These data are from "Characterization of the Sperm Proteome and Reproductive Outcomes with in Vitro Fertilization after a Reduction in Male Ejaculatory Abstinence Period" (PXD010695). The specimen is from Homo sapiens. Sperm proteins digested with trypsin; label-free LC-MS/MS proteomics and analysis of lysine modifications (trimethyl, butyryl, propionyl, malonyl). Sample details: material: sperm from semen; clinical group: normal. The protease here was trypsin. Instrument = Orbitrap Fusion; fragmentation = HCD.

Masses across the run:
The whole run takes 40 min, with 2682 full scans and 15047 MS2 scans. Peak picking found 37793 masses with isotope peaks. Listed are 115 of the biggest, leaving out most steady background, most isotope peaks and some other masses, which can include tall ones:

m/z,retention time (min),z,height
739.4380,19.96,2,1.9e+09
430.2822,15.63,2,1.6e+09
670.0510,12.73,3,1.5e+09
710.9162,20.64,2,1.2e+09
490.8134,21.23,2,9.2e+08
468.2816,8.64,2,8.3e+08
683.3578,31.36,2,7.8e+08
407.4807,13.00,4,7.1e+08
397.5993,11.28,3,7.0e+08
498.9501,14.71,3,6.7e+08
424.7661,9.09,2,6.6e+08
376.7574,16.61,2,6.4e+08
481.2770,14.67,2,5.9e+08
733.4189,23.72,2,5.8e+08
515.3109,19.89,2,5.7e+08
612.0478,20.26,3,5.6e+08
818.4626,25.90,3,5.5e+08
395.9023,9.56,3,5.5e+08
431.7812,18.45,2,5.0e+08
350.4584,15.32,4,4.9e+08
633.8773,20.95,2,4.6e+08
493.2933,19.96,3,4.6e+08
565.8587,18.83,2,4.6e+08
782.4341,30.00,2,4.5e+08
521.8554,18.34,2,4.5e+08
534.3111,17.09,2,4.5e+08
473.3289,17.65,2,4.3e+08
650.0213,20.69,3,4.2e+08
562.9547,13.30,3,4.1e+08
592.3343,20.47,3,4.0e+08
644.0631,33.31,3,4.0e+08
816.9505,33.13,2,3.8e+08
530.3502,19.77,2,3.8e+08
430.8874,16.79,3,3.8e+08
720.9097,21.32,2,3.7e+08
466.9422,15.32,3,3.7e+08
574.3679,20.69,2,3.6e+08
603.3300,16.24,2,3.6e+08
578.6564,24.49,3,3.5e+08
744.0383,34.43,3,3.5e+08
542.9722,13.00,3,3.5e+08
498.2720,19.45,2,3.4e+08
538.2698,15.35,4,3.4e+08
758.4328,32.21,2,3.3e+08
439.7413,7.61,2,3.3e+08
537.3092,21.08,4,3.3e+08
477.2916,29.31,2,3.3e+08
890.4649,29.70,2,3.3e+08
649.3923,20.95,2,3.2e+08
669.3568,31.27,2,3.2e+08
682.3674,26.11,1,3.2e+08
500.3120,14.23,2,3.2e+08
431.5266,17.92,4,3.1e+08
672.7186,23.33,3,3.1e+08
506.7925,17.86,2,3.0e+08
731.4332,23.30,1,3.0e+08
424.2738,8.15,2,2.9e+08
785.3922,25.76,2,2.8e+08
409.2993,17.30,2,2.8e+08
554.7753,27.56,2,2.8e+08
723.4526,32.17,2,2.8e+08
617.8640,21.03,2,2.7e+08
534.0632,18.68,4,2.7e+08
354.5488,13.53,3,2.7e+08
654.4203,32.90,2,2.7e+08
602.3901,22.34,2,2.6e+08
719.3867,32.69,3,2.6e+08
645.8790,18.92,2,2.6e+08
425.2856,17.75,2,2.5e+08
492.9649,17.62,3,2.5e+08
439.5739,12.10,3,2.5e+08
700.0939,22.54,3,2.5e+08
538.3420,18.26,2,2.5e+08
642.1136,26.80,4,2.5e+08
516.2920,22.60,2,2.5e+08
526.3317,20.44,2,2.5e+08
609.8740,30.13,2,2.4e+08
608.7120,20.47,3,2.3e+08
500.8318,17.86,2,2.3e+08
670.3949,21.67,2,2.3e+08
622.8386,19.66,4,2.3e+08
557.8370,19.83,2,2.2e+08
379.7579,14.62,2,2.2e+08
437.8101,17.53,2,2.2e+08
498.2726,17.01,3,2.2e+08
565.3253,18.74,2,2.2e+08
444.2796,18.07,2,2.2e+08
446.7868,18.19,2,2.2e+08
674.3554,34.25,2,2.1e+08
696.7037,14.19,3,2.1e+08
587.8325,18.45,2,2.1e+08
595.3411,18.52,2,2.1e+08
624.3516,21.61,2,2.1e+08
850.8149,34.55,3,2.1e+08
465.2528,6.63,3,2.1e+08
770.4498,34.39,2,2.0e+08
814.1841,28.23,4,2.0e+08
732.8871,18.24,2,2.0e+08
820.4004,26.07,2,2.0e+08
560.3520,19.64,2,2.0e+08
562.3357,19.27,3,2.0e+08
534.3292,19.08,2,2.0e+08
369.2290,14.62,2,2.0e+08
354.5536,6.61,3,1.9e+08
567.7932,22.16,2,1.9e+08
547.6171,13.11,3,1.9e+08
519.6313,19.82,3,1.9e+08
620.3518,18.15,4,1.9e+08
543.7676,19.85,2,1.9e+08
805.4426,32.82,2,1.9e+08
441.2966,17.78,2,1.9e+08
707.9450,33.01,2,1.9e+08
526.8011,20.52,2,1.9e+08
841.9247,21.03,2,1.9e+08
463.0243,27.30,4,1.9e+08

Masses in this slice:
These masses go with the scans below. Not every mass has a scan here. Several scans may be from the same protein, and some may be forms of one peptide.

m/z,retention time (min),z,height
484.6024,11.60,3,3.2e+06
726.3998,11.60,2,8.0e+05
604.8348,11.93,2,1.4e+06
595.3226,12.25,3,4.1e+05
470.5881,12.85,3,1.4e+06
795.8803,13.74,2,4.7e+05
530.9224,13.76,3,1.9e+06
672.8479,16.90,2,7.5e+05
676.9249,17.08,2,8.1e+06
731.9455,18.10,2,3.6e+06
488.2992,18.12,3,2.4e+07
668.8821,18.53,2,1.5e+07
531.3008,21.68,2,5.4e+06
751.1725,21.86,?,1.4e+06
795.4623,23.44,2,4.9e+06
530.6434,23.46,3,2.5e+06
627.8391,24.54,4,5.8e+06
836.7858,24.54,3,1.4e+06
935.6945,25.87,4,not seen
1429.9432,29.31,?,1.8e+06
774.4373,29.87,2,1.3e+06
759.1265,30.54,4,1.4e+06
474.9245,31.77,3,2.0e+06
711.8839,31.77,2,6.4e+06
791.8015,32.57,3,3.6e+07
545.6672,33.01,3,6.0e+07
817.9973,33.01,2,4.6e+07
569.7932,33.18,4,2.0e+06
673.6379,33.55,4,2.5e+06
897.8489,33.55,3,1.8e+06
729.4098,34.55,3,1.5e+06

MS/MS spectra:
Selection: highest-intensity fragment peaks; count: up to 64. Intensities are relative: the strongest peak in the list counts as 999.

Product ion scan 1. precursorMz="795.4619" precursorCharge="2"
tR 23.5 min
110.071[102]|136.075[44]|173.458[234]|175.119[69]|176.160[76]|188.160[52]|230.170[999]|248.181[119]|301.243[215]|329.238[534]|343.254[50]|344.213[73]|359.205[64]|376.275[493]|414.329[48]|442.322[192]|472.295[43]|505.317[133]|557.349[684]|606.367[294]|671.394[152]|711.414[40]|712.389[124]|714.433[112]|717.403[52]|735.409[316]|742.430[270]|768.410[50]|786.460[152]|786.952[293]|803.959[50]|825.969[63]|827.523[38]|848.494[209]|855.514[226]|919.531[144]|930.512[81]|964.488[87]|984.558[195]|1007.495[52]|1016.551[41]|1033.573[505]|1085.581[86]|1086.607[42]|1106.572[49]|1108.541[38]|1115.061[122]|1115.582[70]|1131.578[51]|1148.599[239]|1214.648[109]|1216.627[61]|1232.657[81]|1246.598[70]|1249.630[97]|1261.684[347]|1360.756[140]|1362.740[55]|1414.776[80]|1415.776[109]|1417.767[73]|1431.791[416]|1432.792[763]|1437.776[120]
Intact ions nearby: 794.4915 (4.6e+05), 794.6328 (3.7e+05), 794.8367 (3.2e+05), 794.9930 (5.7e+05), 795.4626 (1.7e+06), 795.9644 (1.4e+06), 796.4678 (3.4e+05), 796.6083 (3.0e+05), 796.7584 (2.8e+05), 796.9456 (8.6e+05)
Matched peaks: 376.275 = y1 +K(+229.16), 505.317 = y2 +E, 606.367 = y3 +T, 735.409 = y4 +E, 848.494 = y5 +I, 919.531 = y6 +A, 1033.573 = y7 +N, 1148.599 = y8 +D, 1261.684 = y9 +L, 329.238 = b1 +(+229.16)-V, 442.322 = b2 +L, 557.349 = b3 +D, 671.394 = b4 +N, 742.430 = b5 +A, 855.514 = b6 +I, 984.558 = b7 +E, 1214.648 = b9 +TE, 717.403 = y4-H2O, 1016.551 = y7-NH3, 1131.578 = y8-NH3, 301.243 = a1, 414.329 = a2, 714.433 = a5, 827.523 = a6, 786.460 = precursor-H2O++, 786.952 = precursor-NH3++, 230.170 = cleaved tag
Top hit: (+229.16)-VLDNAIETEK(+229.16) [99%]

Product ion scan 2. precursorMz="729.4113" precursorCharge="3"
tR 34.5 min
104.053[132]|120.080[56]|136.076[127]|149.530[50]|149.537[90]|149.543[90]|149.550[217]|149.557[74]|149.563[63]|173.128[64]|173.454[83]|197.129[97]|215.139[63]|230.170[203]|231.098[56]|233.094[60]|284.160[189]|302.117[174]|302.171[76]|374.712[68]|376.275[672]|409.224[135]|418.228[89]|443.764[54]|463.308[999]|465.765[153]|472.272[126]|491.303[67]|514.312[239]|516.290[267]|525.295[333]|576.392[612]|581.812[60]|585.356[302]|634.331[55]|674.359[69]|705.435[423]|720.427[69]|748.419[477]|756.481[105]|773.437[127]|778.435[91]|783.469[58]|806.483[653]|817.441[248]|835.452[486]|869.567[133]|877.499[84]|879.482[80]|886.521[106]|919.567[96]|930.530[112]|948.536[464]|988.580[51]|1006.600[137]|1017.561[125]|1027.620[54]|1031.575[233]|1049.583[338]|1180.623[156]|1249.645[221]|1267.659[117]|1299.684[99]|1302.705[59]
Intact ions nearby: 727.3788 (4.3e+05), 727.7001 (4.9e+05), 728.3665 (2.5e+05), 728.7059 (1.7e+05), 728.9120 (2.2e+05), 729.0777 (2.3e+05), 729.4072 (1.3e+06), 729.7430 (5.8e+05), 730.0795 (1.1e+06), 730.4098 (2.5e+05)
Matched peaks: 376.275 = y1 +K(+229.16), 463.308 = y2 +S, 576.392 = y3 +I, 705.435 = y4 +E, 806.483 = y5 +T, 919.567 = y6 +L, 1006.600 = y7 +S, 472.272 = b2 +(+229.16)-NQ, 585.356 = b3 +L, 748.419 = b4 +Y, 835.452 = b5 +S, 948.536 = b6 +I, 1049.583 = b7 +T, 1180.623 = b8 +M, 1267.659 = b9 +S, 988.580 = y7-H2O, 817.441 = b5-H2O, 930.530 = b6-H2O, 1031.575 = b7-H2O, 1249.645 = b9-H2O, 720.427 = a4, 197.129 = int IT-H2O, 215.139 = int IT, 231.098 = int TE, 233.094 = int TM, 284.160 = int SIT-H2O, 302.171 = int SIT, 104.053 = Imm-M, 136.076 = Imm-Y, 230.170 = cleaved tag
Top hit: (+229.16)-NQLYSITMSLTEISK(+229.16) [99%]

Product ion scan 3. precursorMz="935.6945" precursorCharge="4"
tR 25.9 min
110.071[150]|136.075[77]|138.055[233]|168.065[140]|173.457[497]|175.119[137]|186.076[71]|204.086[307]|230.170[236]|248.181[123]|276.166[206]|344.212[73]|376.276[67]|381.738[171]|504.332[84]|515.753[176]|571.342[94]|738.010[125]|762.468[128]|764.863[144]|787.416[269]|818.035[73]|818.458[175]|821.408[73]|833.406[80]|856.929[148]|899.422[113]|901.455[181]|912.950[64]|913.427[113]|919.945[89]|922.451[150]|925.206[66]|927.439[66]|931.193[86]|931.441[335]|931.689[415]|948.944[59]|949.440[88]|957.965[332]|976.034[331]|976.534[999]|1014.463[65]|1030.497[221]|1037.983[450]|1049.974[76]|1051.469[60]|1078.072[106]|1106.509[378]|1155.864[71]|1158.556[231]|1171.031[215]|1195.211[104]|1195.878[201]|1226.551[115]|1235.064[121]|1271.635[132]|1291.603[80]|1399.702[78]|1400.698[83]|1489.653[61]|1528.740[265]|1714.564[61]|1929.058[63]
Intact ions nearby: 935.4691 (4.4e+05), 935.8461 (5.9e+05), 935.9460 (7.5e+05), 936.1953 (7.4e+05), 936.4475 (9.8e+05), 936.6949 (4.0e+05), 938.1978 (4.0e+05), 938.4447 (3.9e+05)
Matched peaks: 175.119 = y1 +R, 276.166 = y2 +T, 762.468 = y4 +K(+229.16)E, 381.738 = y4++, 764.863 = y10++, 821.408 = y11++ +I, 856.929 = y12++ +A, 922.451 = y13++ +M, 957.965 = y14++ +A, 1037.983 = y15++ +C(+57.02), 738.010 = y16+++ +H, 1171.031 = y17++ +E, 1235.064 = y18++ +Q, 1291.603 = y19++ +L, 344.212 = b1 +(+229.16)-N, 571.342 = b3 +LN, 787.416 = b5 +SE, 901.455 = b6 +N, 1030.497 = b7 +E, 1158.556 = b8 +Q, 1271.635 = b9 +L, 1399.702 = b10 +Q, 1528.740 = b11 +E, 833.406 = b12++ +H, 913.427 = b13++ +C(+57.02), 948.944 = b14++ +A, 1014.463 = b15++ +M, 1049.974 = b16++ +A, 1106.509 = b17++ +I, 1489.653 = b23++, 949.440 = y14-NH3++, 1226.551 = y18-NH3++, 931.193 = precursor-H2O++++, 931.441 = precursor-NH3++++, 110.071 = Imm-H, 136.075 = Imm-Y, 230.170 = cleaved tag, 931.689 = precursor-NH3++++ iso1, 1400.698 = b10 iso1
Top hit: (+229.16)-NLNSENEQLQEHC(+57.02)AMAIYQC(+57.02)AEDK(+229.16)ETR [99%]

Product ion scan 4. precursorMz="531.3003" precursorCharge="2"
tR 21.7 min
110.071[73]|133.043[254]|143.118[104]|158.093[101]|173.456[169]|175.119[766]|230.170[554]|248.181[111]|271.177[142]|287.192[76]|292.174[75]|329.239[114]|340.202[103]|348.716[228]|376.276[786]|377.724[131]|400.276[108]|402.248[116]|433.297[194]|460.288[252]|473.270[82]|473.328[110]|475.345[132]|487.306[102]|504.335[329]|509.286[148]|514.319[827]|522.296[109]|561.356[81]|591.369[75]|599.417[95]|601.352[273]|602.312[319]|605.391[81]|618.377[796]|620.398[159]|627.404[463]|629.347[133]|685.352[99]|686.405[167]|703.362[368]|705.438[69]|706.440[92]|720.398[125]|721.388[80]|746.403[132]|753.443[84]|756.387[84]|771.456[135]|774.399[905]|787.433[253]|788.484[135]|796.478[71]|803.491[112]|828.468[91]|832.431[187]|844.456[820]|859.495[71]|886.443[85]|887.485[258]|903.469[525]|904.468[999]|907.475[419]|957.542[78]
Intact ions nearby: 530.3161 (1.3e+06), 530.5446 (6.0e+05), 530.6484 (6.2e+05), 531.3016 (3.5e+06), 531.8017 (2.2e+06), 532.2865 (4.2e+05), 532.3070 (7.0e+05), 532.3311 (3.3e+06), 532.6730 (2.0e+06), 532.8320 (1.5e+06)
Matched peaks: 175.119 = y1 +R, 460.288 = y4 +TAI, 287.192 = b1 +(+229.16)-G, 473.270 = b2 +W, 602.312 = b3 +E, 703.362 = b4 +T, 774.399 = b5 +A, 887.485 = b6 +I, 158.093 = y1-NH3, 271.177 = y2-NH3, 685.352 = b4-H2O, 756.387 = b5-H2O, 746.403 = a5, 522.296 = precursor-H2O++, 230.170 = cleaved tag
Top hit: (+229.16)-GWETAIR [99%]

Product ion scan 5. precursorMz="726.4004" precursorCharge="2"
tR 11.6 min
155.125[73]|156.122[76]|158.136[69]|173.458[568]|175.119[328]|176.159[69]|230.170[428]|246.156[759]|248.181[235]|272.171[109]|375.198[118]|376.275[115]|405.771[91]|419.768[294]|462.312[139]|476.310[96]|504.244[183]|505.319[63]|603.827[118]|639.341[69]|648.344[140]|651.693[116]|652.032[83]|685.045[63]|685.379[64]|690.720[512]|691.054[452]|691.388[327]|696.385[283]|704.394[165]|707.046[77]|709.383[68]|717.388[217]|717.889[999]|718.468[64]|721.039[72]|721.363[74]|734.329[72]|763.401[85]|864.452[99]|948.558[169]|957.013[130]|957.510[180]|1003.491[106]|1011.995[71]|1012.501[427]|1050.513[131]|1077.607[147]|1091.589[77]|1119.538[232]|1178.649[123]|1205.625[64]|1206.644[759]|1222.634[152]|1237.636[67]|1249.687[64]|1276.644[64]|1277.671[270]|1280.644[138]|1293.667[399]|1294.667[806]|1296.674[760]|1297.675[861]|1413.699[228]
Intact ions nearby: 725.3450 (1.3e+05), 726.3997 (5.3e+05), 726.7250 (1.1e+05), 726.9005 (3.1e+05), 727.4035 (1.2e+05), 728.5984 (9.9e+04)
Matched peaks: 175.119 = y1 +R, 246.156 = y2 +A, 375.198 = y3 +E, 504.244 = y4 +E, 734.329 = y6 +TE, 1091.589 = y7 +K(+229.16), 718.468 = b2 +(+229.16)-MK(+229.16), 948.558 = b4 +TE, 1077.607 = b5 +E, 1206.644 = b6 +E, 603.827 = b6++, 1277.671 = b7 +A, 639.341 = b7++, 1178.649 = a6, 1249.687 = a7, 717.388 = precursor-H2O++, 717.889 = precursor-NH3++, 230.170 = cleaved tag
Top hit: (+229.16)-MK(+229.16)TEEEAR [99%]

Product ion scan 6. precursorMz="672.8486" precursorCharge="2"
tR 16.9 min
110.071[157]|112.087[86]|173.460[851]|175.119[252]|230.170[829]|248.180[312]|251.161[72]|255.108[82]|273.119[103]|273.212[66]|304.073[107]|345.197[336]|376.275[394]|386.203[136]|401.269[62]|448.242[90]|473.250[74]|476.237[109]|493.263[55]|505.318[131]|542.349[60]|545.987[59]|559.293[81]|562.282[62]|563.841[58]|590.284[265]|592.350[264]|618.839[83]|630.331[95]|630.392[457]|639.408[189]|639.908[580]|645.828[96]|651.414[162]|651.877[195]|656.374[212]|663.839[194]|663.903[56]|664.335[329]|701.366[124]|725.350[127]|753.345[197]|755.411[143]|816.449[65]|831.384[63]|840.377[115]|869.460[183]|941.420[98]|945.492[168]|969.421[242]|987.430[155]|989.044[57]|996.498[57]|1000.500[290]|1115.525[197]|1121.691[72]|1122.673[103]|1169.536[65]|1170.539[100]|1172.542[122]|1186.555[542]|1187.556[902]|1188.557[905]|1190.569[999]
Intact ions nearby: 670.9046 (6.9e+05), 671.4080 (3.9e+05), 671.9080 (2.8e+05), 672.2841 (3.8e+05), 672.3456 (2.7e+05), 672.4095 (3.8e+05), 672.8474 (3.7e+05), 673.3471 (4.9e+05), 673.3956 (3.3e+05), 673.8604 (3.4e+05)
Matched peaks: 376.275 = y1 +K(+229.16), 505.318 = y2 +E, 592.350 = y3 +S, 755.411 = y4 +Y, 869.460 = y5 +N, 1000.500 = y6 +M, 345.197 = b1 +(+229.16)-D, 476.237 = b2 +M, 590.284 = b3 +N, 753.345 = b4 +Y, 840.377 = b5 +S, 969.421 = b6 +E, 448.242 = a2, 562.282 = a3, 725.350 = a4, 941.420 = a6, 663.839 = precursor-H2O++, 664.335 = precursor-NH3++, 230.170 = cleaved tag
Top hit: (+229.16)-DMNYSEK(+229.16) [99%]

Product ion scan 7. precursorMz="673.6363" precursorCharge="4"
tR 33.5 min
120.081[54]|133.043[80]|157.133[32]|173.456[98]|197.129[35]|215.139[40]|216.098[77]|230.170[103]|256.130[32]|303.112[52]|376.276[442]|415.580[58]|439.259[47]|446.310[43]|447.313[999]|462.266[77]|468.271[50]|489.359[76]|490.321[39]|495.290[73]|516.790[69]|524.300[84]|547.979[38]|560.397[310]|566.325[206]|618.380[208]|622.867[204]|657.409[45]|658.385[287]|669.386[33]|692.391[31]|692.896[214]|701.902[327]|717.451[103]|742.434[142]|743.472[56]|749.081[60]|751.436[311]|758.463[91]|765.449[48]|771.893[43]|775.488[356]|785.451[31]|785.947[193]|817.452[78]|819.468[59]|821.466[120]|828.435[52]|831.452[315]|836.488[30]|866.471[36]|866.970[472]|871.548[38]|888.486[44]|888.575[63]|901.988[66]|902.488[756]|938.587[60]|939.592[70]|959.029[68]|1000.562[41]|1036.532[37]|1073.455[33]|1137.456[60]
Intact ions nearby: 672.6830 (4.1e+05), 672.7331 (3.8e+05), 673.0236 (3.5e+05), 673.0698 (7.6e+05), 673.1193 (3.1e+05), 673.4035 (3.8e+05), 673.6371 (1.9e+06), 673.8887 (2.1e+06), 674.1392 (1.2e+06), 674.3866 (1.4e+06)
Matched peaks: 376.276 = y1 +K(+229.16), 447.313 = y2 +A, 560.397 = y3 +I, 775.488 = y5 +TN, 888.575 = y6 +I, 516.790 = b5++, 566.325 = b6++ +V, 622.867 = b7++ +L, 658.385 = b8++ +A, 701.902 = b9++ +S, 751.436 = b10++ +V, 831.452 = b11++ +C(+57.02), 866.970 = b12++ +A, 902.488 = b13++ +A, 959.029 = b14++ +I, 657.409 = y4-NH3, 758.463 = y5-NH3, 871.548 = y6-NH3, 692.896 = b9-H2O++, 742.434 = b10-H2O++, 669.386 = precursor-NH3++++, 197.129 = int IT-H2O, 215.139 = int IT, 216.098 = int TN, 303.112 = int C(+57.02)AA, 133.043 = Imm-C(cam), 230.170 = cleaved tag
Top hit: (+229.16)-SDNK(+229.16)EVLASVC(+57.02)AAITNIAK(+229.16) [99%]

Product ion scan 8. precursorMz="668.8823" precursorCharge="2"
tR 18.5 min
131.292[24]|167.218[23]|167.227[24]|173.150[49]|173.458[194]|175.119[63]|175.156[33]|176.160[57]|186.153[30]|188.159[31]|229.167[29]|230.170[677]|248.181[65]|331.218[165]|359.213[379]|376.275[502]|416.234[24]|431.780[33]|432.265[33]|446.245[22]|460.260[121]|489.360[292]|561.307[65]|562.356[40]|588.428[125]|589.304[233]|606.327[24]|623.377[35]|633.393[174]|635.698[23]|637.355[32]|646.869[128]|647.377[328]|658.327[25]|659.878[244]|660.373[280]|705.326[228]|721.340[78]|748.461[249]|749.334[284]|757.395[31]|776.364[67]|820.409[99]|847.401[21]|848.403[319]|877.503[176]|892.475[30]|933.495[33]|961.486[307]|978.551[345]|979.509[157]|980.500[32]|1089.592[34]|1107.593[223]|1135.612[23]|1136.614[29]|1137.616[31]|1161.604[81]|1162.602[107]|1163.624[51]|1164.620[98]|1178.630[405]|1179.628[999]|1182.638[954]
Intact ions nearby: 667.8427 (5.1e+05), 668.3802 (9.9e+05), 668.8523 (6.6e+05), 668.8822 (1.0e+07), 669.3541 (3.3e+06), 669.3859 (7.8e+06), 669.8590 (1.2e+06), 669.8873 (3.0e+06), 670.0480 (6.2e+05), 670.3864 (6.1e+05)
Matched peaks: 376.275 = y1 +K(+229.16), 489.360 = y2 +L, 588.428 = y3 +V, 748.461 = y4 +C(+57.02), 877.503 = y5 +E, 978.551 = y6 +T, 359.213 = b1 +(+229.16)-E, 460.260 = b2 +T, 589.304 = b3 +E, 749.334 = b4 +C(+57.02), 848.403 = b5 +V, 961.486 = b6 +L, 331.218 = a1, 432.265 = a2, 561.307 = a3, 721.340 = a4, 820.409 = a5, 933.495 = a6, 659.878 = precursor-H2O++, 660.373 = precursor-NH3++, 230.170 = cleaved tag
Top hit: (+229.16)-ETEC(+57.02)VLK(+229.16) [99%]
Probable second peptide in the scan: (+229.16)-ESGSDAWK(+229.16) (2+), giving 446.245 = b2, 562.356 = y2, 633.393 = y3, 705.326 = b5, 776.364 = b6, 892.475 = y6, 979.509 = y7

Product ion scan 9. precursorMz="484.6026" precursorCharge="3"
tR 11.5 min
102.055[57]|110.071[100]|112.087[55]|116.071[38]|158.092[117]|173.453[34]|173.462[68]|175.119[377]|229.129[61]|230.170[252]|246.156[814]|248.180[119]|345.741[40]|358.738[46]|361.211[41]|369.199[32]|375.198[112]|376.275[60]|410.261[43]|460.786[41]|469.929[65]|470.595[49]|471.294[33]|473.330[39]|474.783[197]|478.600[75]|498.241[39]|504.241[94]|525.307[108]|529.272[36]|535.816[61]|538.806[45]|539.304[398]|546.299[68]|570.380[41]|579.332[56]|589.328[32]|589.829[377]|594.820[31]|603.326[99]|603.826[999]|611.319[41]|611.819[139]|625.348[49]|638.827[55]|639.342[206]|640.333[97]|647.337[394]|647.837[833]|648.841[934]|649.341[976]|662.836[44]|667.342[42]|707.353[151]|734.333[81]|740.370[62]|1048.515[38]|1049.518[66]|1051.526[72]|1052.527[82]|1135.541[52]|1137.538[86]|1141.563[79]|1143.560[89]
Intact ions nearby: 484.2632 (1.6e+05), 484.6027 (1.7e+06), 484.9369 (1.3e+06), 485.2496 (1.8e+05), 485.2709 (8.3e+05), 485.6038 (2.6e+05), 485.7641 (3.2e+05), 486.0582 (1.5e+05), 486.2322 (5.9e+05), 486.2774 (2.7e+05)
The same neutral mass as scan 5, at another charge and at about the same time. The peaks in common include that scan's b6++, b7++, y1, y2, y3, y4 and y6.
Matched peaks: 175.119 = y1 +R, 246.156 = y2 +A, 375.198 = y3 +E, 504.241 = y4 +E, 734.333 = y6 +TE, 546.299 = y7++ +K(+229.16), 361.211 = b1 +(+229.16)-M, 410.261 = b3++ +K(+229.16)T, 474.783 = b4++ +E, 539.304 = b5++ +E, 603.826 = b6++ +E, 639.342 = b7++ +A, 158.092 = y1-NH3, 229.129 = y2-NH3, 594.820 = b6-H2O++, 478.600 = precursor-H2O+++, 102.055 = Imm-E, 112.087 = Imm-R-NH3, 230.170 = cleaved tag
Top hit: (+229.16)-MK(+229.16)TEEEAR [99%]

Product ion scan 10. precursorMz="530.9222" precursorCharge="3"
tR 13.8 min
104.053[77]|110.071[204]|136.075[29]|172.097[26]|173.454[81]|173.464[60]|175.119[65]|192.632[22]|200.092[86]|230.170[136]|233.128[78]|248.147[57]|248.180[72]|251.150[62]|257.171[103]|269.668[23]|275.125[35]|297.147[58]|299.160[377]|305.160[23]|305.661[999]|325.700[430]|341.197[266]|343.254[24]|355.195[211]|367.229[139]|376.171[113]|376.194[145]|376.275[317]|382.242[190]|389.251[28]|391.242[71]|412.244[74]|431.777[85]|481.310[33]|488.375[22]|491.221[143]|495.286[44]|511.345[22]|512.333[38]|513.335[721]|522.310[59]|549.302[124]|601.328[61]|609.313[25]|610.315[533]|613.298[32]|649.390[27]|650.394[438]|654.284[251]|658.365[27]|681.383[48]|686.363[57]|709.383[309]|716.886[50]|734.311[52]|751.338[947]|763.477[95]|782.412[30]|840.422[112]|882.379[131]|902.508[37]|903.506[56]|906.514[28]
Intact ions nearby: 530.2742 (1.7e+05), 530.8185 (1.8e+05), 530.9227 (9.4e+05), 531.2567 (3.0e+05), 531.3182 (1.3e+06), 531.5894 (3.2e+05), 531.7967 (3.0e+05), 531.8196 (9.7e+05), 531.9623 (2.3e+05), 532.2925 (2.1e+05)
Matched peaks: 175.119 = y1 +R, 376.194 = y3 +SN, 491.221 = y4 +D, 654.284 = y5 +Y, 751.338 = y6 +P, 376.171 = y6++, 882.379 = y7 +M, 367.229 = b1 +(+229.16)-H, 495.286 = b2 +Q, 248.147 = b2++, 610.315 = b3 +D, 305.661 = b3++, 709.383 = b4 +V, 355.195 = b4++, 840.422 = b5 +M, 734.311 = y6-NH3, 297.147 = b3-NH3++, 681.383 = a4, 104.053 = Imm-M, 110.071 = Imm-H, 136.075 = Imm-Y, 230.170 = cleaved tag
Top hit: (+229.16)-HQDVMPYDSNR [99%]

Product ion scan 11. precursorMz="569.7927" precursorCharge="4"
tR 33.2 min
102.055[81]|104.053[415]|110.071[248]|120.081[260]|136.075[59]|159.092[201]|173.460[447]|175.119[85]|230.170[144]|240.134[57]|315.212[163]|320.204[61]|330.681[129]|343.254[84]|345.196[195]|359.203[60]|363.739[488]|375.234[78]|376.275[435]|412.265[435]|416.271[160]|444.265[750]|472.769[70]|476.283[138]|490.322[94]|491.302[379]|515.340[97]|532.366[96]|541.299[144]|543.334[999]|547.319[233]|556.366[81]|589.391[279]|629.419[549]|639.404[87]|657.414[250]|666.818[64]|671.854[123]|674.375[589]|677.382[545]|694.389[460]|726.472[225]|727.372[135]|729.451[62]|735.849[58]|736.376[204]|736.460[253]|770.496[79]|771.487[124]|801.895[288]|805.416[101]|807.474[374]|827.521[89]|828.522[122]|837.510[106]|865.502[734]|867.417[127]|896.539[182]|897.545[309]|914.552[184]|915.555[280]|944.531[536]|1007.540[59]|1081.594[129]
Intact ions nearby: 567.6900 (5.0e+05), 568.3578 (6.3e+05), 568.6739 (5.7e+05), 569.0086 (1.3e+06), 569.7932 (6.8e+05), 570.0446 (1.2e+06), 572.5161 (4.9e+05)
Matched peaks: 175.119 = y1 +R, 375.234 = y3 +LS, 476.283 = y4 +T, 547.319 = y5 +A, 694.389 = y6 +F, 807.474 = y7 +I, 944.531 = y8 +H, 472.769 = y8++, 1081.594 = y9 +H, 541.299 = y9++, 671.854 = y11++ +NF, 736.376 = y12++ +E, 801.895 = y13++ +M, 867.417 = y14++ +M, 345.196 = b1 +(+229.16)-D, 444.265 = b2 +V, 543.334 = b3 +V, 674.375 = b4 +M, 805.416 = b5 +M, 666.818 = b9++, 727.372 = y12-H2O++, 416.271 = a2, 515.340 = a3, 102.055 = Imm-E, 104.053 = Imm-M, 110.071 = Imm-H, 120.081 = Imm-F, 230.170 = cleaved tag
Top hit: (+229.16)-DVVMMENFHHIFATLSR [99%]
Probable second peptide in the scan: (+229.16)-VNLTLGSIWDK(+229.16) (3+), giving 376.275 = y1, 491.302 = y2, 556.366 = b3, 657.414 = b4, 677.382 = y3, 770.496 = b5, 827.521 = b6, 914.552 = b7

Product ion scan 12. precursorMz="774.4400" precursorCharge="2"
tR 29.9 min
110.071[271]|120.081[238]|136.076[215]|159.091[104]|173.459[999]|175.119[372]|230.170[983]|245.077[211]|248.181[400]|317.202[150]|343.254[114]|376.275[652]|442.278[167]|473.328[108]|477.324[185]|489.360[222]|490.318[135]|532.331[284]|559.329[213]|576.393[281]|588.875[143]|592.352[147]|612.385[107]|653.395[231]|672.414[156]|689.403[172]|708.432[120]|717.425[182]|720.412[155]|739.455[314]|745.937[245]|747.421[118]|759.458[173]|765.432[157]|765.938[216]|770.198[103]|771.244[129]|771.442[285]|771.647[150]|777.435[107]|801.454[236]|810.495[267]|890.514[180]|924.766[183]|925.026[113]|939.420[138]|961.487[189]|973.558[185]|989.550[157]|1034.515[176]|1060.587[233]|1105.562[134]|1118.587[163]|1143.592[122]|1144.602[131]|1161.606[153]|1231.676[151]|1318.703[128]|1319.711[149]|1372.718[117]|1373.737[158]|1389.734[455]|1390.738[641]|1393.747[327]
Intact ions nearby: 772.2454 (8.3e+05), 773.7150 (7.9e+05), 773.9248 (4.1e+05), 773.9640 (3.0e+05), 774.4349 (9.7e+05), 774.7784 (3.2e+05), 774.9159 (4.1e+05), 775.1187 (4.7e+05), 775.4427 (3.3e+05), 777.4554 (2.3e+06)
Matched peaks: 175.119 = y1 +R, 747.421 = y6, 989.550 = y8 +LE, 1118.587 = y9 +E, 1231.676 = y10 +I, 317.202 = b1 +(+229.16)-S, 559.329 = b3 +IE, 672.414 = b4 +L, 801.454 = b5 +E, 961.487 = b6 +C(+57.02), 1161.606 = b8 +LS, 1373.737 = b10 +IV, 1143.592 = b8-H2O, 765.432 = precursor-H2O++, 230.170 = cleaved tag, 765.938 = precursor-H2O++ iso1, 1144.602 = b8-H2O iso1
Top hit: (+229.16)-SIELEC(+57.02)LSIVR [99%]

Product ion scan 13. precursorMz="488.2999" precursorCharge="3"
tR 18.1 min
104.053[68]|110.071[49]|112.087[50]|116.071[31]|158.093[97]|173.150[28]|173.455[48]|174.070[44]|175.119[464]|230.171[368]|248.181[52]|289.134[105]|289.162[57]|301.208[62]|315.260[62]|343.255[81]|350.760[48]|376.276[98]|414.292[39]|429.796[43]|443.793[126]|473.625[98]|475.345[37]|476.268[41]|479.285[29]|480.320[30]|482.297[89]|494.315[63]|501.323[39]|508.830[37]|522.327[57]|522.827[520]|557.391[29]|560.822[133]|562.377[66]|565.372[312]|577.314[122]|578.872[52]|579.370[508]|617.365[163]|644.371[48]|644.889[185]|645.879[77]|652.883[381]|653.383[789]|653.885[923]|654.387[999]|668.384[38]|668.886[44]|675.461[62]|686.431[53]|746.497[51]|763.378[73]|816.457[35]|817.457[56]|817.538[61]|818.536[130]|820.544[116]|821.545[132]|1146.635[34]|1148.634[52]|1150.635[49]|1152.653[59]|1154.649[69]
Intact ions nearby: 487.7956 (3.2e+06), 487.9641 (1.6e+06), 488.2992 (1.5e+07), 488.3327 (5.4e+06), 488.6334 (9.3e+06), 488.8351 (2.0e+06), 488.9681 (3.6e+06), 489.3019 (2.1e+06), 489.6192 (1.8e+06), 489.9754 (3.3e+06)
Matched peaks: 175.119 = y1 +R, 476.268 = y4 +GIM, 577.314 = y5 +T, 289.162 = y5++, 763.378 = y7 +GE, 560.822 = y8++ +K(+229.16), 343.255 = b1 +(+229.16)-L, 350.760 = b2++ +K(+229.16), 443.793 = b4++ +GE, 494.315 = b5++ +T, 522.827 = b6++ +G, 579.370 = b7++ +I, 644.889 = b8++ +M, 158.093 = y1-NH3, 289.134 = y2-NH3, 315.260 = a1, 482.297 = precursor-H2O+++, 104.053 = Imm-M, 112.087 = Imm-R-NH3, 230.171 = cleaved tag
Top hit: (+229.16)-LK(+229.16)GETGIMR [99%]

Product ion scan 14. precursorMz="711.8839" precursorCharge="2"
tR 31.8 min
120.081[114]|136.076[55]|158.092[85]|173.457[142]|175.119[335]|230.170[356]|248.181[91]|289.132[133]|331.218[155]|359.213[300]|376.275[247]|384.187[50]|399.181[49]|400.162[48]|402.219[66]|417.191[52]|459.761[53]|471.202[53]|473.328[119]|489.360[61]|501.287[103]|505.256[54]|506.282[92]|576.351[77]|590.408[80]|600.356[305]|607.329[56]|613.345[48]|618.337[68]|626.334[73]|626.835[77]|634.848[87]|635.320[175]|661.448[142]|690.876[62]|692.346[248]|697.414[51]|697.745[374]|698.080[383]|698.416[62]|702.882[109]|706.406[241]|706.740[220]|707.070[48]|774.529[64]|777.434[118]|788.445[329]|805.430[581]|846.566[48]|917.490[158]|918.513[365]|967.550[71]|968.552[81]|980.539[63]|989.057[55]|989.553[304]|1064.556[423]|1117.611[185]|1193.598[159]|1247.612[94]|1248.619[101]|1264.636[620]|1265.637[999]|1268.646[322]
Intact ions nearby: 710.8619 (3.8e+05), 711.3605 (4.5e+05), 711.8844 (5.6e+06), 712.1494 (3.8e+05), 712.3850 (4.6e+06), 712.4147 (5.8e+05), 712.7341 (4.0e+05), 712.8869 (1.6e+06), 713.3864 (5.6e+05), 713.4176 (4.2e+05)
Matched peaks: 175.119 = y1 +R, 505.256 = y4 +AQM, 618.337 = y5 +L, 788.445 = y7 +GL, 917.490 = y8 +E, 1064.556 = y9 +F, 359.213 = b1 +(+229.16)-E, 506.282 = b2 +F, 635.320 = b3 +E, 692.346 = b4 +G, 805.430 = b5 +L, 918.513 = b6 +L, 989.553 = b7 +A, 1117.611 = b8 +Q, 158.092 = y1-NH3, 289.132 = y2-NH3, 417.191 = y3-NH3, 331.218 = a1, 607.329 = a3, 777.434 = a5, 702.882 = precursor-H2O++, 120.081 = Imm-F, 230.170 = cleaved tag
Top hit: (+229.16)-EFEGLLAQMR [99%]

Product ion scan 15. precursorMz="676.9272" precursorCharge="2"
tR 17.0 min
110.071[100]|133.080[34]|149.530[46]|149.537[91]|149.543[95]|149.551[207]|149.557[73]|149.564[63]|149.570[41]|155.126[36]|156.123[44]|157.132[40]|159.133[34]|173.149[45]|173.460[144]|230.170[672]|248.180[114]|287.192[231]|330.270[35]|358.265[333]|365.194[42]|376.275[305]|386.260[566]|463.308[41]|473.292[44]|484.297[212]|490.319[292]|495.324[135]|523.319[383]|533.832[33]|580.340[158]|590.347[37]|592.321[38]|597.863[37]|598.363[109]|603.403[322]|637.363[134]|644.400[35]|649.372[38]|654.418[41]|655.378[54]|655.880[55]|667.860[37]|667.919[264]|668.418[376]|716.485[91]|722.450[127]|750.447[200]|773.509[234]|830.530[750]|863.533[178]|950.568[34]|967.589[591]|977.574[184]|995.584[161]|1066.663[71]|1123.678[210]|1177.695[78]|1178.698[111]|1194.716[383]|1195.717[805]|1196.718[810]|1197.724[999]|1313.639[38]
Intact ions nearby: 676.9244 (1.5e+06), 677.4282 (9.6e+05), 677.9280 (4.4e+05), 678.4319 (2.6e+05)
Matched peaks: 376.275 = y1 +K(+229.16), 490.319 = y2 +N, 603.403 = y3 +I, 716.485 = y4 +L, 773.509 = y5 +G, 830.530 = y6 +G, 967.589 = y7 +H, 484.297 = y7++, 1066.663 = y8 +V, 533.832 = y8++, 287.192 = b1 +(+229.16)-G, 386.260 = b2 +V, 523.319 = b3 +H, 580.340 = b4 +G, 637.363 = b5 +G, 750.447 = b6 +L, 863.533 = b7 +I, 977.574 = b8 +N, 473.292 = y2-NH3, 950.568 = y7-NH3, 358.265 = a2, 495.324 = a3, 722.450 = a6, 667.919 = precursor-H2O++, 365.194 = int HGGL, 110.071 = Imm-H, 230.170 = cleaved tag, 668.418 = precursor-H2O++ iso1
Top hit: (+229.16)-GVHGGLINK(+229.16) [80%]; or (+229.16)-GVHGGILNK(+229.16) [20%]
Mass alone cannot separate the I and L versions.

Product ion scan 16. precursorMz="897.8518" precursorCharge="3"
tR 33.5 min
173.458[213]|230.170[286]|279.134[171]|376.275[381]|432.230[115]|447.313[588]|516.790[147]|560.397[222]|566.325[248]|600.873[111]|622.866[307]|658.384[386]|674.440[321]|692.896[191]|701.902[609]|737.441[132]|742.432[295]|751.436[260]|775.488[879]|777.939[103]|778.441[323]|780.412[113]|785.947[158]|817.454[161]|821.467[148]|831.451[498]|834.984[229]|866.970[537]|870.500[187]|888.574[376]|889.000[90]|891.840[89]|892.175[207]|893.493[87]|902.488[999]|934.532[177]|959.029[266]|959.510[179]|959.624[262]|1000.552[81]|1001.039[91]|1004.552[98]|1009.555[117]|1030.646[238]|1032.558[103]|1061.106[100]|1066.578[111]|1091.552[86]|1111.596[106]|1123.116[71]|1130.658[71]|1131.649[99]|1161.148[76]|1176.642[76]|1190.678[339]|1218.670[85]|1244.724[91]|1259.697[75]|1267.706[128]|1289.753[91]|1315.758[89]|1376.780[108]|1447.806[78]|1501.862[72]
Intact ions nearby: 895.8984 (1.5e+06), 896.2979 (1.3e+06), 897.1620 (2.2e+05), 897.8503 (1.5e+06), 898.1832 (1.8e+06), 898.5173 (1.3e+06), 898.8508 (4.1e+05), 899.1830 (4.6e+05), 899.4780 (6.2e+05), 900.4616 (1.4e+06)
The same neutral mass as scan 7, in a different charge state and at about the same time. Shared peaks include that scan's b12++, b13++, b14++, y1, y2, y3, y5 and y6.
Matched peaks: 376.275 = y1 +K(+229.16), 447.313 = y2 +A, 560.397 = y3 +I, 674.440 = y4 +N, 775.488 = y5 +T, 888.574 = y6 +I, 1030.646 = y8 +AA, 1190.678 = y9 +C(+57.02), 1289.753 = y10 +V, 1376.780 = y11 +S, 1447.806 = y12 +A, 1130.658 = y17++, 432.230 = b2 +(+229.16)-SD, 516.790 = b5++ +NK(+229.16)E, 1131.649 = b6 +V, 566.325 = b6++, 1244.724 = b7 +L, 622.866 = b7++, 1315.758 = b8 +A, 658.384 = b8++, 701.902 = b9++ +S, 1501.862 = b10 +V, 751.436 = b10++, 831.451 = b11++ +C(+57.02), 866.970 = b12++ +A, 902.488 = b13++ +A, 959.029 = b14++ +I, 1009.555 = b15++ +T, 1066.578 = b16++ +N, 1123.116 = b17++ +I, 692.896 = b9-H2O++, 742.432 = b10-H2O++, 1000.552 = b15-H2O++, 1001.039 = b15-NH3++, 891.840 = precursor-H2O+++, 892.175 = precursor-NH3+++, 230.170 = cleaved tag
Top hit: (+229.16)-SDNK(+229.16)EVLASVC(+57.02)AAITNIAK(+229.16) [99%]

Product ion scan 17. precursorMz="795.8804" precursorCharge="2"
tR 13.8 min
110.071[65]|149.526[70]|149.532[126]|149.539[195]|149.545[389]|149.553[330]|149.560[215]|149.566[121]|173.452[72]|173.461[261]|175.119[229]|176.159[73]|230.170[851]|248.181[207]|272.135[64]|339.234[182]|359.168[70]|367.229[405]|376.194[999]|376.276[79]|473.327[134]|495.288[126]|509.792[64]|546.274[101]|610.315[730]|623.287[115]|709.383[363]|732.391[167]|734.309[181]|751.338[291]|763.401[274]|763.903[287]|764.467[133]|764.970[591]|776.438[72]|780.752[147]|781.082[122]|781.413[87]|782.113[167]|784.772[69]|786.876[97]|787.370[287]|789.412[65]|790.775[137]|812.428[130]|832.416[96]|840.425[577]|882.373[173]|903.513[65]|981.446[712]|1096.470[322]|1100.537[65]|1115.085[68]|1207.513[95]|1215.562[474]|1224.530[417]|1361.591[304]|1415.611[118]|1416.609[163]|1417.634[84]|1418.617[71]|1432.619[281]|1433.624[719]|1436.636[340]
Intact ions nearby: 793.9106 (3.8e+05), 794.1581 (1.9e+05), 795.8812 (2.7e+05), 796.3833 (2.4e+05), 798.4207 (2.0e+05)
The same neutral mass as scan 10, at another charge and at about the same time. Shared peaks include that scan's b2, b3, b4, b5, y1, y3, y6 and y7.
Matched peaks: 175.119 = y1 +R, 376.194 = y3 +SN, 751.338 = y6 +PYD, 882.373 = y7 +M, 981.446 = y8 +V, 1096.470 = y9 +D, 1224.530 = y10 +Q, 367.229 = b1 +(+229.16)-H, 495.288 = b2 +Q, 610.315 = b3 +D, 709.383 = b4 +V, 840.425 = b5 +M, 1100.537 = b7 +PY, 1215.562 = b8 +D, 272.135 = y2-NH3, 359.168 = y3-NH3, 734.309 = y6-NH3, 1207.513 = y10-NH3, 339.234 = a1, 812.428 = a5, 786.876 = precursor-H2O++, 787.370 = precursor-NH3++, 110.071 = Imm-H, 230.170 = cleaved tag
Top hit: (+229.16)-HQDVMPYDSNR [99%]

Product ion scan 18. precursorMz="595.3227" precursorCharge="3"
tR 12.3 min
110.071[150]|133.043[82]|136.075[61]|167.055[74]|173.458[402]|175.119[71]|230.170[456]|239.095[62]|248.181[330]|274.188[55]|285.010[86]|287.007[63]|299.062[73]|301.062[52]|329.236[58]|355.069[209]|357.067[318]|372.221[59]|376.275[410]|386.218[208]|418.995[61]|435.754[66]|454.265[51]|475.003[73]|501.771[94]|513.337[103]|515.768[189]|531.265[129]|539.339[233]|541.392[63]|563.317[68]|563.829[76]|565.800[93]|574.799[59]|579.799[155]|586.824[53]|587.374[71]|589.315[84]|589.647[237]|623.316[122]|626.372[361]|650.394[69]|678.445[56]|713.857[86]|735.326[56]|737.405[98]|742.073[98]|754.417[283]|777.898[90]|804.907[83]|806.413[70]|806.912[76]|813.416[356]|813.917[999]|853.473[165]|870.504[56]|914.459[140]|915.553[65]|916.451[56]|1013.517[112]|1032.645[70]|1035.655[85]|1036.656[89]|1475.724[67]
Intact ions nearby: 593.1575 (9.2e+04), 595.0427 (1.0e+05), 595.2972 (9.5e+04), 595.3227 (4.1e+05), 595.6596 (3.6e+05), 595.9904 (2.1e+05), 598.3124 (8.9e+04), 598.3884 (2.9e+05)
Matched peaks: 376.275 = y1 +K(+229.16), 539.339 = y2 +Y, 626.372 = y3 +S, 754.417 = y4 +Q, 914.459 = y5 +C(+57.02), 1013.517 = y6 +V, 386.218 = b4++, 870.504 = b5 +V, 435.754 = b5++, 515.768 = b6++ +C(+57.02), 579.799 = b7++ +Q, 623.316 = b8++ +S, 737.405 = y4-NH3, 853.473 = b5-NH3, 589.315 = precursor-H2O+++, 589.647 = precursor-NH3+++, 133.043 = Imm-C(cam), 136.075 = Imm-Y, 230.170 = cleaved tag
Top hit: (+229.16)-QRQEVC(+57.02)QSYK(+229.16) [99%]

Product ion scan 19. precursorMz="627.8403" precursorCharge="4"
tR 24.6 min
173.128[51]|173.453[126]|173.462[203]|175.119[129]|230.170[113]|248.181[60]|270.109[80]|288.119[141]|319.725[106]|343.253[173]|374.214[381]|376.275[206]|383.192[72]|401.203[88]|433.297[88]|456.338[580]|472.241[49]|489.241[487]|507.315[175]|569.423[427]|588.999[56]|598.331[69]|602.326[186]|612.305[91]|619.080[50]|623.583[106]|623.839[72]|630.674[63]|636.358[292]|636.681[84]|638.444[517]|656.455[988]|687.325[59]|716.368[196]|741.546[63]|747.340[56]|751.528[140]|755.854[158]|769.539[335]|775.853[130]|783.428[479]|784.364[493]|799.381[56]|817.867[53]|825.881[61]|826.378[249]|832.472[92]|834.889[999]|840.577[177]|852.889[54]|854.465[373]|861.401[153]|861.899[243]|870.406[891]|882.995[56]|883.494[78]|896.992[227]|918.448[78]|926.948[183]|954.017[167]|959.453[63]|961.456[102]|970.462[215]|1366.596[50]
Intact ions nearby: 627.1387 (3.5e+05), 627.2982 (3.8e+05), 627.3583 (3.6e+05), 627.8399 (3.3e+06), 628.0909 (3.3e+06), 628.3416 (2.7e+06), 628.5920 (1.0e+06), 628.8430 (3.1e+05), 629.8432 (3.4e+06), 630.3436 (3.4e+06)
Matched peaks: 175.119 = y1 +R, 374.214 = y3 +QA, 489.241 = y4 +D, 602.326 = y5 +L, 716.368 = y6 +N, 959.453 = y9 +GGE, 687.325 = y12++ +REE, 755.854 = y13++ +H, 784.364 = y14++ +G, 834.889 = y15++ +T, 870.406 = y16++ +A, 926.948 = y17++ +L, 970.462 = y18++ +S, 343.253 = b1 +(+229.16)-I, 456.338 = b2 +L, 569.423 = b3 +I, 656.455 = b4 +S, 769.539 = b5 +L, 840.577 = b6 +A, 832.472 = b14++, 896.992 = b15++ +E, 598.331 = b15+++, 954.017 = b16++ +N, 747.340 = y13-NH3++, 775.853 = y14-NH3++, 825.881 = y15-H2O++, 826.378 = y15-NH3++, 861.401 = y16-H2O++, 861.899 = y16-NH3++, 961.456 = y18-H2O++, 638.444 = b4-H2O, 751.528 = b5-H2O, 741.546 = a5, 623.583 = precursor-NH3++++, 230.170 = cleaved tag, 623.839 = precursor-NH3++++ iso1
Top hit: (+229.16)-ILISLATGHREEGGENLDQAR [99%]

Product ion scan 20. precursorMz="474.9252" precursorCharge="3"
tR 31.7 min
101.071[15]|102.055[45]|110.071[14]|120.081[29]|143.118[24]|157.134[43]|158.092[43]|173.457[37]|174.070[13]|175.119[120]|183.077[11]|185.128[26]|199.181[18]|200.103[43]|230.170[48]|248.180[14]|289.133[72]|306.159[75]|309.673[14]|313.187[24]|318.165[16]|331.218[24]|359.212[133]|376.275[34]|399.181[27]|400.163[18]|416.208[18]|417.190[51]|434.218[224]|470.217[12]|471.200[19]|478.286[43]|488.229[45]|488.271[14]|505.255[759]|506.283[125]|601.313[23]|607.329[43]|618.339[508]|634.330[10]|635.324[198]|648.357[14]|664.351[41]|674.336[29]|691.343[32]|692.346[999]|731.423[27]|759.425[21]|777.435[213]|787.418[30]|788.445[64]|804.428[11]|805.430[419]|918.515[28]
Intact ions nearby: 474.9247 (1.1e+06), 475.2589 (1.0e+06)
The same neutral mass as scan 14, in a different charge state and at about the same time. The peaks in common include scan 14's b3, b4, b5, b6, y1, y4, y5 and y7.
Matched peaks: 175.119 = y1 +R, 306.159 = y2 +M, 434.218 = y3 +Q, 505.255 = y4 +A, 618.339 = y5 +L, 309.673 = y5++, 731.423 = y6 +L, 788.445 = y7 +G, 359.212 = b1 +(+229.16)-E, 506.283 = b2 +F, 635.324 = b3 +E, 692.346 = b4 +G, 805.430 = b5 +L, 918.515 = b6 +L, 158.092 = y1-NH3, 289.133 = y2-NH3, 416.208 = y3-H2O, 417.190 = y3-NH3, 488.229 = y4-NH3, 601.313 = y5-NH3, 488.271 = b2-H2O, 674.336 = b4-H2O, 787.418 = b5-H2O, 331.218 = a1, 478.286 = a2, 607.329 = a3, 664.351 = a4, 777.435 = a5, 157.134 = int LA-CO, 185.128 = int LA, 200.103 = int AQ, 313.187 = int LAQ, 101.071 = Imm-Q, 102.055 = Imm-E, 120.081 = Imm-F, 230.170 = cleaved tag
Top hit: (+229.16)-EFEGLLAQMR [99%]

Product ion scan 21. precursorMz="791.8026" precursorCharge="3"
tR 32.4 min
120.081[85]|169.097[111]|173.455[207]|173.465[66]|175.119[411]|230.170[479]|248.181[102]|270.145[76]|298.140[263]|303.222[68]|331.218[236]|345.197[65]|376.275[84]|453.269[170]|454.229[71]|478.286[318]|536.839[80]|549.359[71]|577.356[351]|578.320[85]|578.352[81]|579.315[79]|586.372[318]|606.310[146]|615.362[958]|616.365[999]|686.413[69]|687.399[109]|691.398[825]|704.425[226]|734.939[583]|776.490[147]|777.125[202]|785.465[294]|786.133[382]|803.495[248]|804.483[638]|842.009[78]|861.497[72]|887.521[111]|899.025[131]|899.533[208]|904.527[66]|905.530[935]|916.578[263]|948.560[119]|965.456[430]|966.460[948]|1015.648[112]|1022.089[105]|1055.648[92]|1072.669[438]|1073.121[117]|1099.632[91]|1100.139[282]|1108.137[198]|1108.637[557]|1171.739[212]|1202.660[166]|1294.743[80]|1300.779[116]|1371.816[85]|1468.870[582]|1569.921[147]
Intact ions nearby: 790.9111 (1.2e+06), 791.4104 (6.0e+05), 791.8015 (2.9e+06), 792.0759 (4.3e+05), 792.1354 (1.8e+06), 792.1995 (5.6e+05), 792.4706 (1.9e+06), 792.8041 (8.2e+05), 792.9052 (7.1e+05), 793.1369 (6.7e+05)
Matched peaks: 175.119 = y1 +R, 704.425 = y4 +GK(+229.16)D, 803.495 = y5 +V, 916.578 = y6 +L, 1015.648 = y7 +V, 1072.669 = y8 +G, 536.839 = y8++, 1171.739 = y9 +V, 586.372 = y9++, 1300.779 = y10 +E, 1371.816 = y11 +A, 686.413 = y11++, 1468.870 = y12 +P, 734.939 = y12++, 1569.921 = y13 +T, 785.465 = y13++, 842.009 = y14++ +I, 899.025 = y15++ +N, 948.560 = y16++ +V, 1022.089 = y17++ +F, 331.218 = b1 +(+229.16)-T, 478.286 = b2 +F, 577.356 = b3 +V, 691.398 = b4 +N, 804.483 = b5 +I, 905.530 = b6 +T, 1202.660 = b9 +PAE, 1100.139 = b17++, 687.399 = y4-NH3, 1055.648 = y8-NH3, 887.521 = b6-H2O, 303.222 = a1, 549.359 = a3, 776.490 = a5, 786.133 = precursor-NH3+++, 169.097 = int PA, 270.145 = int TPA, 298.140 = int PAE, 454.229 = int PAEVG, 120.081 = Imm-F, 230.170 = cleaved tag, 899.533 = y15++ iso1
Top hit: (+229.16)-TFVNITPAEVGVLVGK(+229.16)DR [99%]

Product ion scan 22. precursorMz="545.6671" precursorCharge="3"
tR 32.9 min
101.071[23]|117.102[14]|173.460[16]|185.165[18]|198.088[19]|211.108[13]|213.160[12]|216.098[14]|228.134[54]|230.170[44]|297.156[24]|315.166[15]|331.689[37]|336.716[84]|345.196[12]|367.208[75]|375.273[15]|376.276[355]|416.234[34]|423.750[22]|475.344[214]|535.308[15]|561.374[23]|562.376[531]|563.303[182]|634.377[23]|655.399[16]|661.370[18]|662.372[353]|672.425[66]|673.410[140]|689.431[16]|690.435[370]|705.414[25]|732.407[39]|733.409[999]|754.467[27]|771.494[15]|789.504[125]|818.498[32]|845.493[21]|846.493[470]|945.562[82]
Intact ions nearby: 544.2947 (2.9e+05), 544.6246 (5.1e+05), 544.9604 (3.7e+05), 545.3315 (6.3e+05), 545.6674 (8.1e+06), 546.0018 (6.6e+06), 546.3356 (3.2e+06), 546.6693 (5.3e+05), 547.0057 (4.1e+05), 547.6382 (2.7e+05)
Matched peaks: 376.276 = y1 +K(+229.16), 475.344 = y2 +V, 562.376 = y3 +S, 690.435 = y4 +Q, 789.504 = y5 +V, 345.196 = b1 +(+229.16)-D, 416.234 = b2 +A, 563.303 = b3 +F, 662.372 = b4 +V, 733.409 = b5 +A, 846.493 = b6 +I, 945.562 = b7 +V, 672.425 = y4-H2O, 673.410 = y4-NH3, 336.716 = y4-H2O++, 771.494 = y5-H2O, 535.308 = a3, 634.377 = a4, 705.414 = a5, 818.498 = a6, 185.165 = int IV-CO, 198.088 = int QS-H2O, 213.160 = int IV, 216.098 = int QS, 228.134 = int VQ, 297.156 = int VQS-H2O, 315.166 = int VQS, 101.071 = Imm-Q, 230.170 = cleaved tag
Top hit: (+229.16)-DAFVAIVQSVK(+229.16) [99%]

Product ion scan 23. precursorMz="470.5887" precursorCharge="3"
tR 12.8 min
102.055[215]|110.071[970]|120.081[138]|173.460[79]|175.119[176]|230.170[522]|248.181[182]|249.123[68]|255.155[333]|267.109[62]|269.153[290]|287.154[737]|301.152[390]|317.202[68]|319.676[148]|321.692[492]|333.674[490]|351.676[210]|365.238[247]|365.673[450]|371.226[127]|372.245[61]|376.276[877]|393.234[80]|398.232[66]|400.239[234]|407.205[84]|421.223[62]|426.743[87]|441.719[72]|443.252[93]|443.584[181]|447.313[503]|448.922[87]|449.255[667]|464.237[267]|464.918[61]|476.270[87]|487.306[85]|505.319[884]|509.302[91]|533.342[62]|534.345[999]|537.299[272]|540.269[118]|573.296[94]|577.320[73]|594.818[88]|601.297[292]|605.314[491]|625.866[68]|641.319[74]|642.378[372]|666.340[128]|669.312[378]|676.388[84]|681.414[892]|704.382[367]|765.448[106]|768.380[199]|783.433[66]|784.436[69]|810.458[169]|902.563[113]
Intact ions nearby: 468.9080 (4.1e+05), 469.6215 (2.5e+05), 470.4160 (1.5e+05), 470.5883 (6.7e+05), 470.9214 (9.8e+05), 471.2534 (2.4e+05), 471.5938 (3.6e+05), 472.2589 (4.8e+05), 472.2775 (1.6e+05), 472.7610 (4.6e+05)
Matched peaks: 376.276 = y1 +K(+229.16), 505.319 = y2 +E, 642.378 = y3 +H, 321.692 = y3++, 371.226 = y4++ +V, 393.234 = b1 +(+229.16)-Y, 540.269 = b2 +M(+15.99), 669.312 = b3 +E, 768.380 = b4 +V, 487.306 = y2-H2O, 426.743 = y5-H2O++, 476.270 = b2-CH4SO, 605.314 = b3-CH4SO, 704.382 = b4-CH4SO, 365.238 = a1, 641.319 = a3, 449.255 = precursor-CH4SO+++, 102.055 = Imm-E, 110.071 = Imm-H, 230.170 = cleaved tag
Top hit: (+229.16)-YM(+15.99)EVHEK(+229.16) [99%]

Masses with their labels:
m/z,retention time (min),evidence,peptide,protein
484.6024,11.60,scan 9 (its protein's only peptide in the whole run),(+229.16)-MK(+229.16)TEEEAR,IQCG (rests on one peptide)
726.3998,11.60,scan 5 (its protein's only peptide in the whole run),(+229.16)-MK(+229.16)TEEEAR,IQCG (rests on one peptide)
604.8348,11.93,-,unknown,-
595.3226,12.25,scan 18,(+229.16)-QRQEVC(+57.02)QSYK(+229.16),ANXA6
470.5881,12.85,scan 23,(+229.16)-YM(+15.99)EVHEK(+229.16),PTPN23
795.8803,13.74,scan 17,(+229.16)-HQDVMPYDSNR,PTPN23
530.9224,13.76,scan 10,(+229.16)-HQDVMPYDSNR,PTPN23
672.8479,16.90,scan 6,(+229.16)-DMNYSEK(+229.16),CFAP57
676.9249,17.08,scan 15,(+229.16)-GVHGGLINK(+229.16) (I or L uncertain),PFN1 (or a close relative)
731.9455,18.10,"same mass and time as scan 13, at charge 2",(+229.16)-LK(+229.16)GETGIMR,CFAP57
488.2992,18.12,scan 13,(+229.16)-LK(+229.16)GETGIMR,CFAP57
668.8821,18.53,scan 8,(+229.16)-ETEC(+57.02)VLK(+229.16),CFAP57
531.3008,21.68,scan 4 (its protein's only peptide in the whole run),(+229.16)-GWETAIR,PRKD2 (rests on one peptide)
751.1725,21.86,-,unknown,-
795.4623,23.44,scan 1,(+229.16)-VLDNAIETEK(+229.16),SPTBN1
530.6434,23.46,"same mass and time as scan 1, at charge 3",(+229.16)-VLDNAIETEK(+229.16),SPTBN1
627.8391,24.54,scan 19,(+229.16)-ILISLATGHREEGGENLDQAR,ANXA6
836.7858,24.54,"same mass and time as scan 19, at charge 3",(+229.16)-ILISLATGHREEGGENLDQAR,ANXA6
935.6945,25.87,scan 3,(+229.16)-NLNSENEQLQEHC(+57.02)AMAIYQC(+57.02)AEDK(+229.16)ETR,ODAD2
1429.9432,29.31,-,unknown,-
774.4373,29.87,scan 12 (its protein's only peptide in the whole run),(+229.16)-SIELEC(+57.02)LSIVR,PDZRN3 (rests on one peptide)
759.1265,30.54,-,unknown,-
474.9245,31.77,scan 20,(+229.16)-EFEGLLAQMR,LIMCH1
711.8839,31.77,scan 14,(+229.16)-EFEGLLAQMR,LIMCH1
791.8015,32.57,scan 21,(+229.16)-TFVNITPAEVGVLVGK(+229.16)DR,PFN1
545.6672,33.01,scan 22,(+229.16)-DAFVAIVQSVK(+229.16),ANXA6
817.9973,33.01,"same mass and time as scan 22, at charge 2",(+229.16)-DAFVAIVQSVK(+229.16),ANXA6
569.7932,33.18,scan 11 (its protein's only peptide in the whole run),(+229.16)-DVVMMENFHHIFATLSR,EXOC1 (rests on one peptide)
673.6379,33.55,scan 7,(+229.16)-SDNK(+229.16)EVLASVC(+57.02)AAITNIAK(+229.16),ODAD2
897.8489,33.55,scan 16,(+229.16)-SDNK(+229.16)EVLASVC(+57.02)AAITNIAK(+229.16),ODAD2
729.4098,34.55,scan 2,(+229.16)-NQLYSITMSLTEISK(+229.16),CFAP57

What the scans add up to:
- Scans 2, 6, 8 and 13: 4 peptides of Cilia- and flagella-associated protein 57 (CFAP57, Q96MR6). These scans cover residues 360-374, 547-553, 723-729 and 892-900 of its 1250 residues.
- Scans 3, 7 and 16: 2 peptides of Outer dynein arm-docking complex subunit 2 (ODAD2, Q5T2S8). These scans cover residues 681-707 and 892-910 of its 1044 residues.
- Scans 10, 17 and 23: 2 peptides of Tyrosine-protein phosphatase non-receptor type 23 (PTPN23, Q9H3S7). These scans cover residues 501-507 and 1223-1233 of its 1636 residues.
- Scans 15 and 21: 2 peptides of Profilin-1 (PFN1, P07737). These scans cover residues 39-56 and 118-126 of its 140 residues. 1 of the peptides could also come from a close relative.
- Scans 18, 19 and 22: 3 peptides of Annexin A6 (ANXA6, P08133). These scans cover residues 54-63, 500-520 and 588-598 of its 673 residues.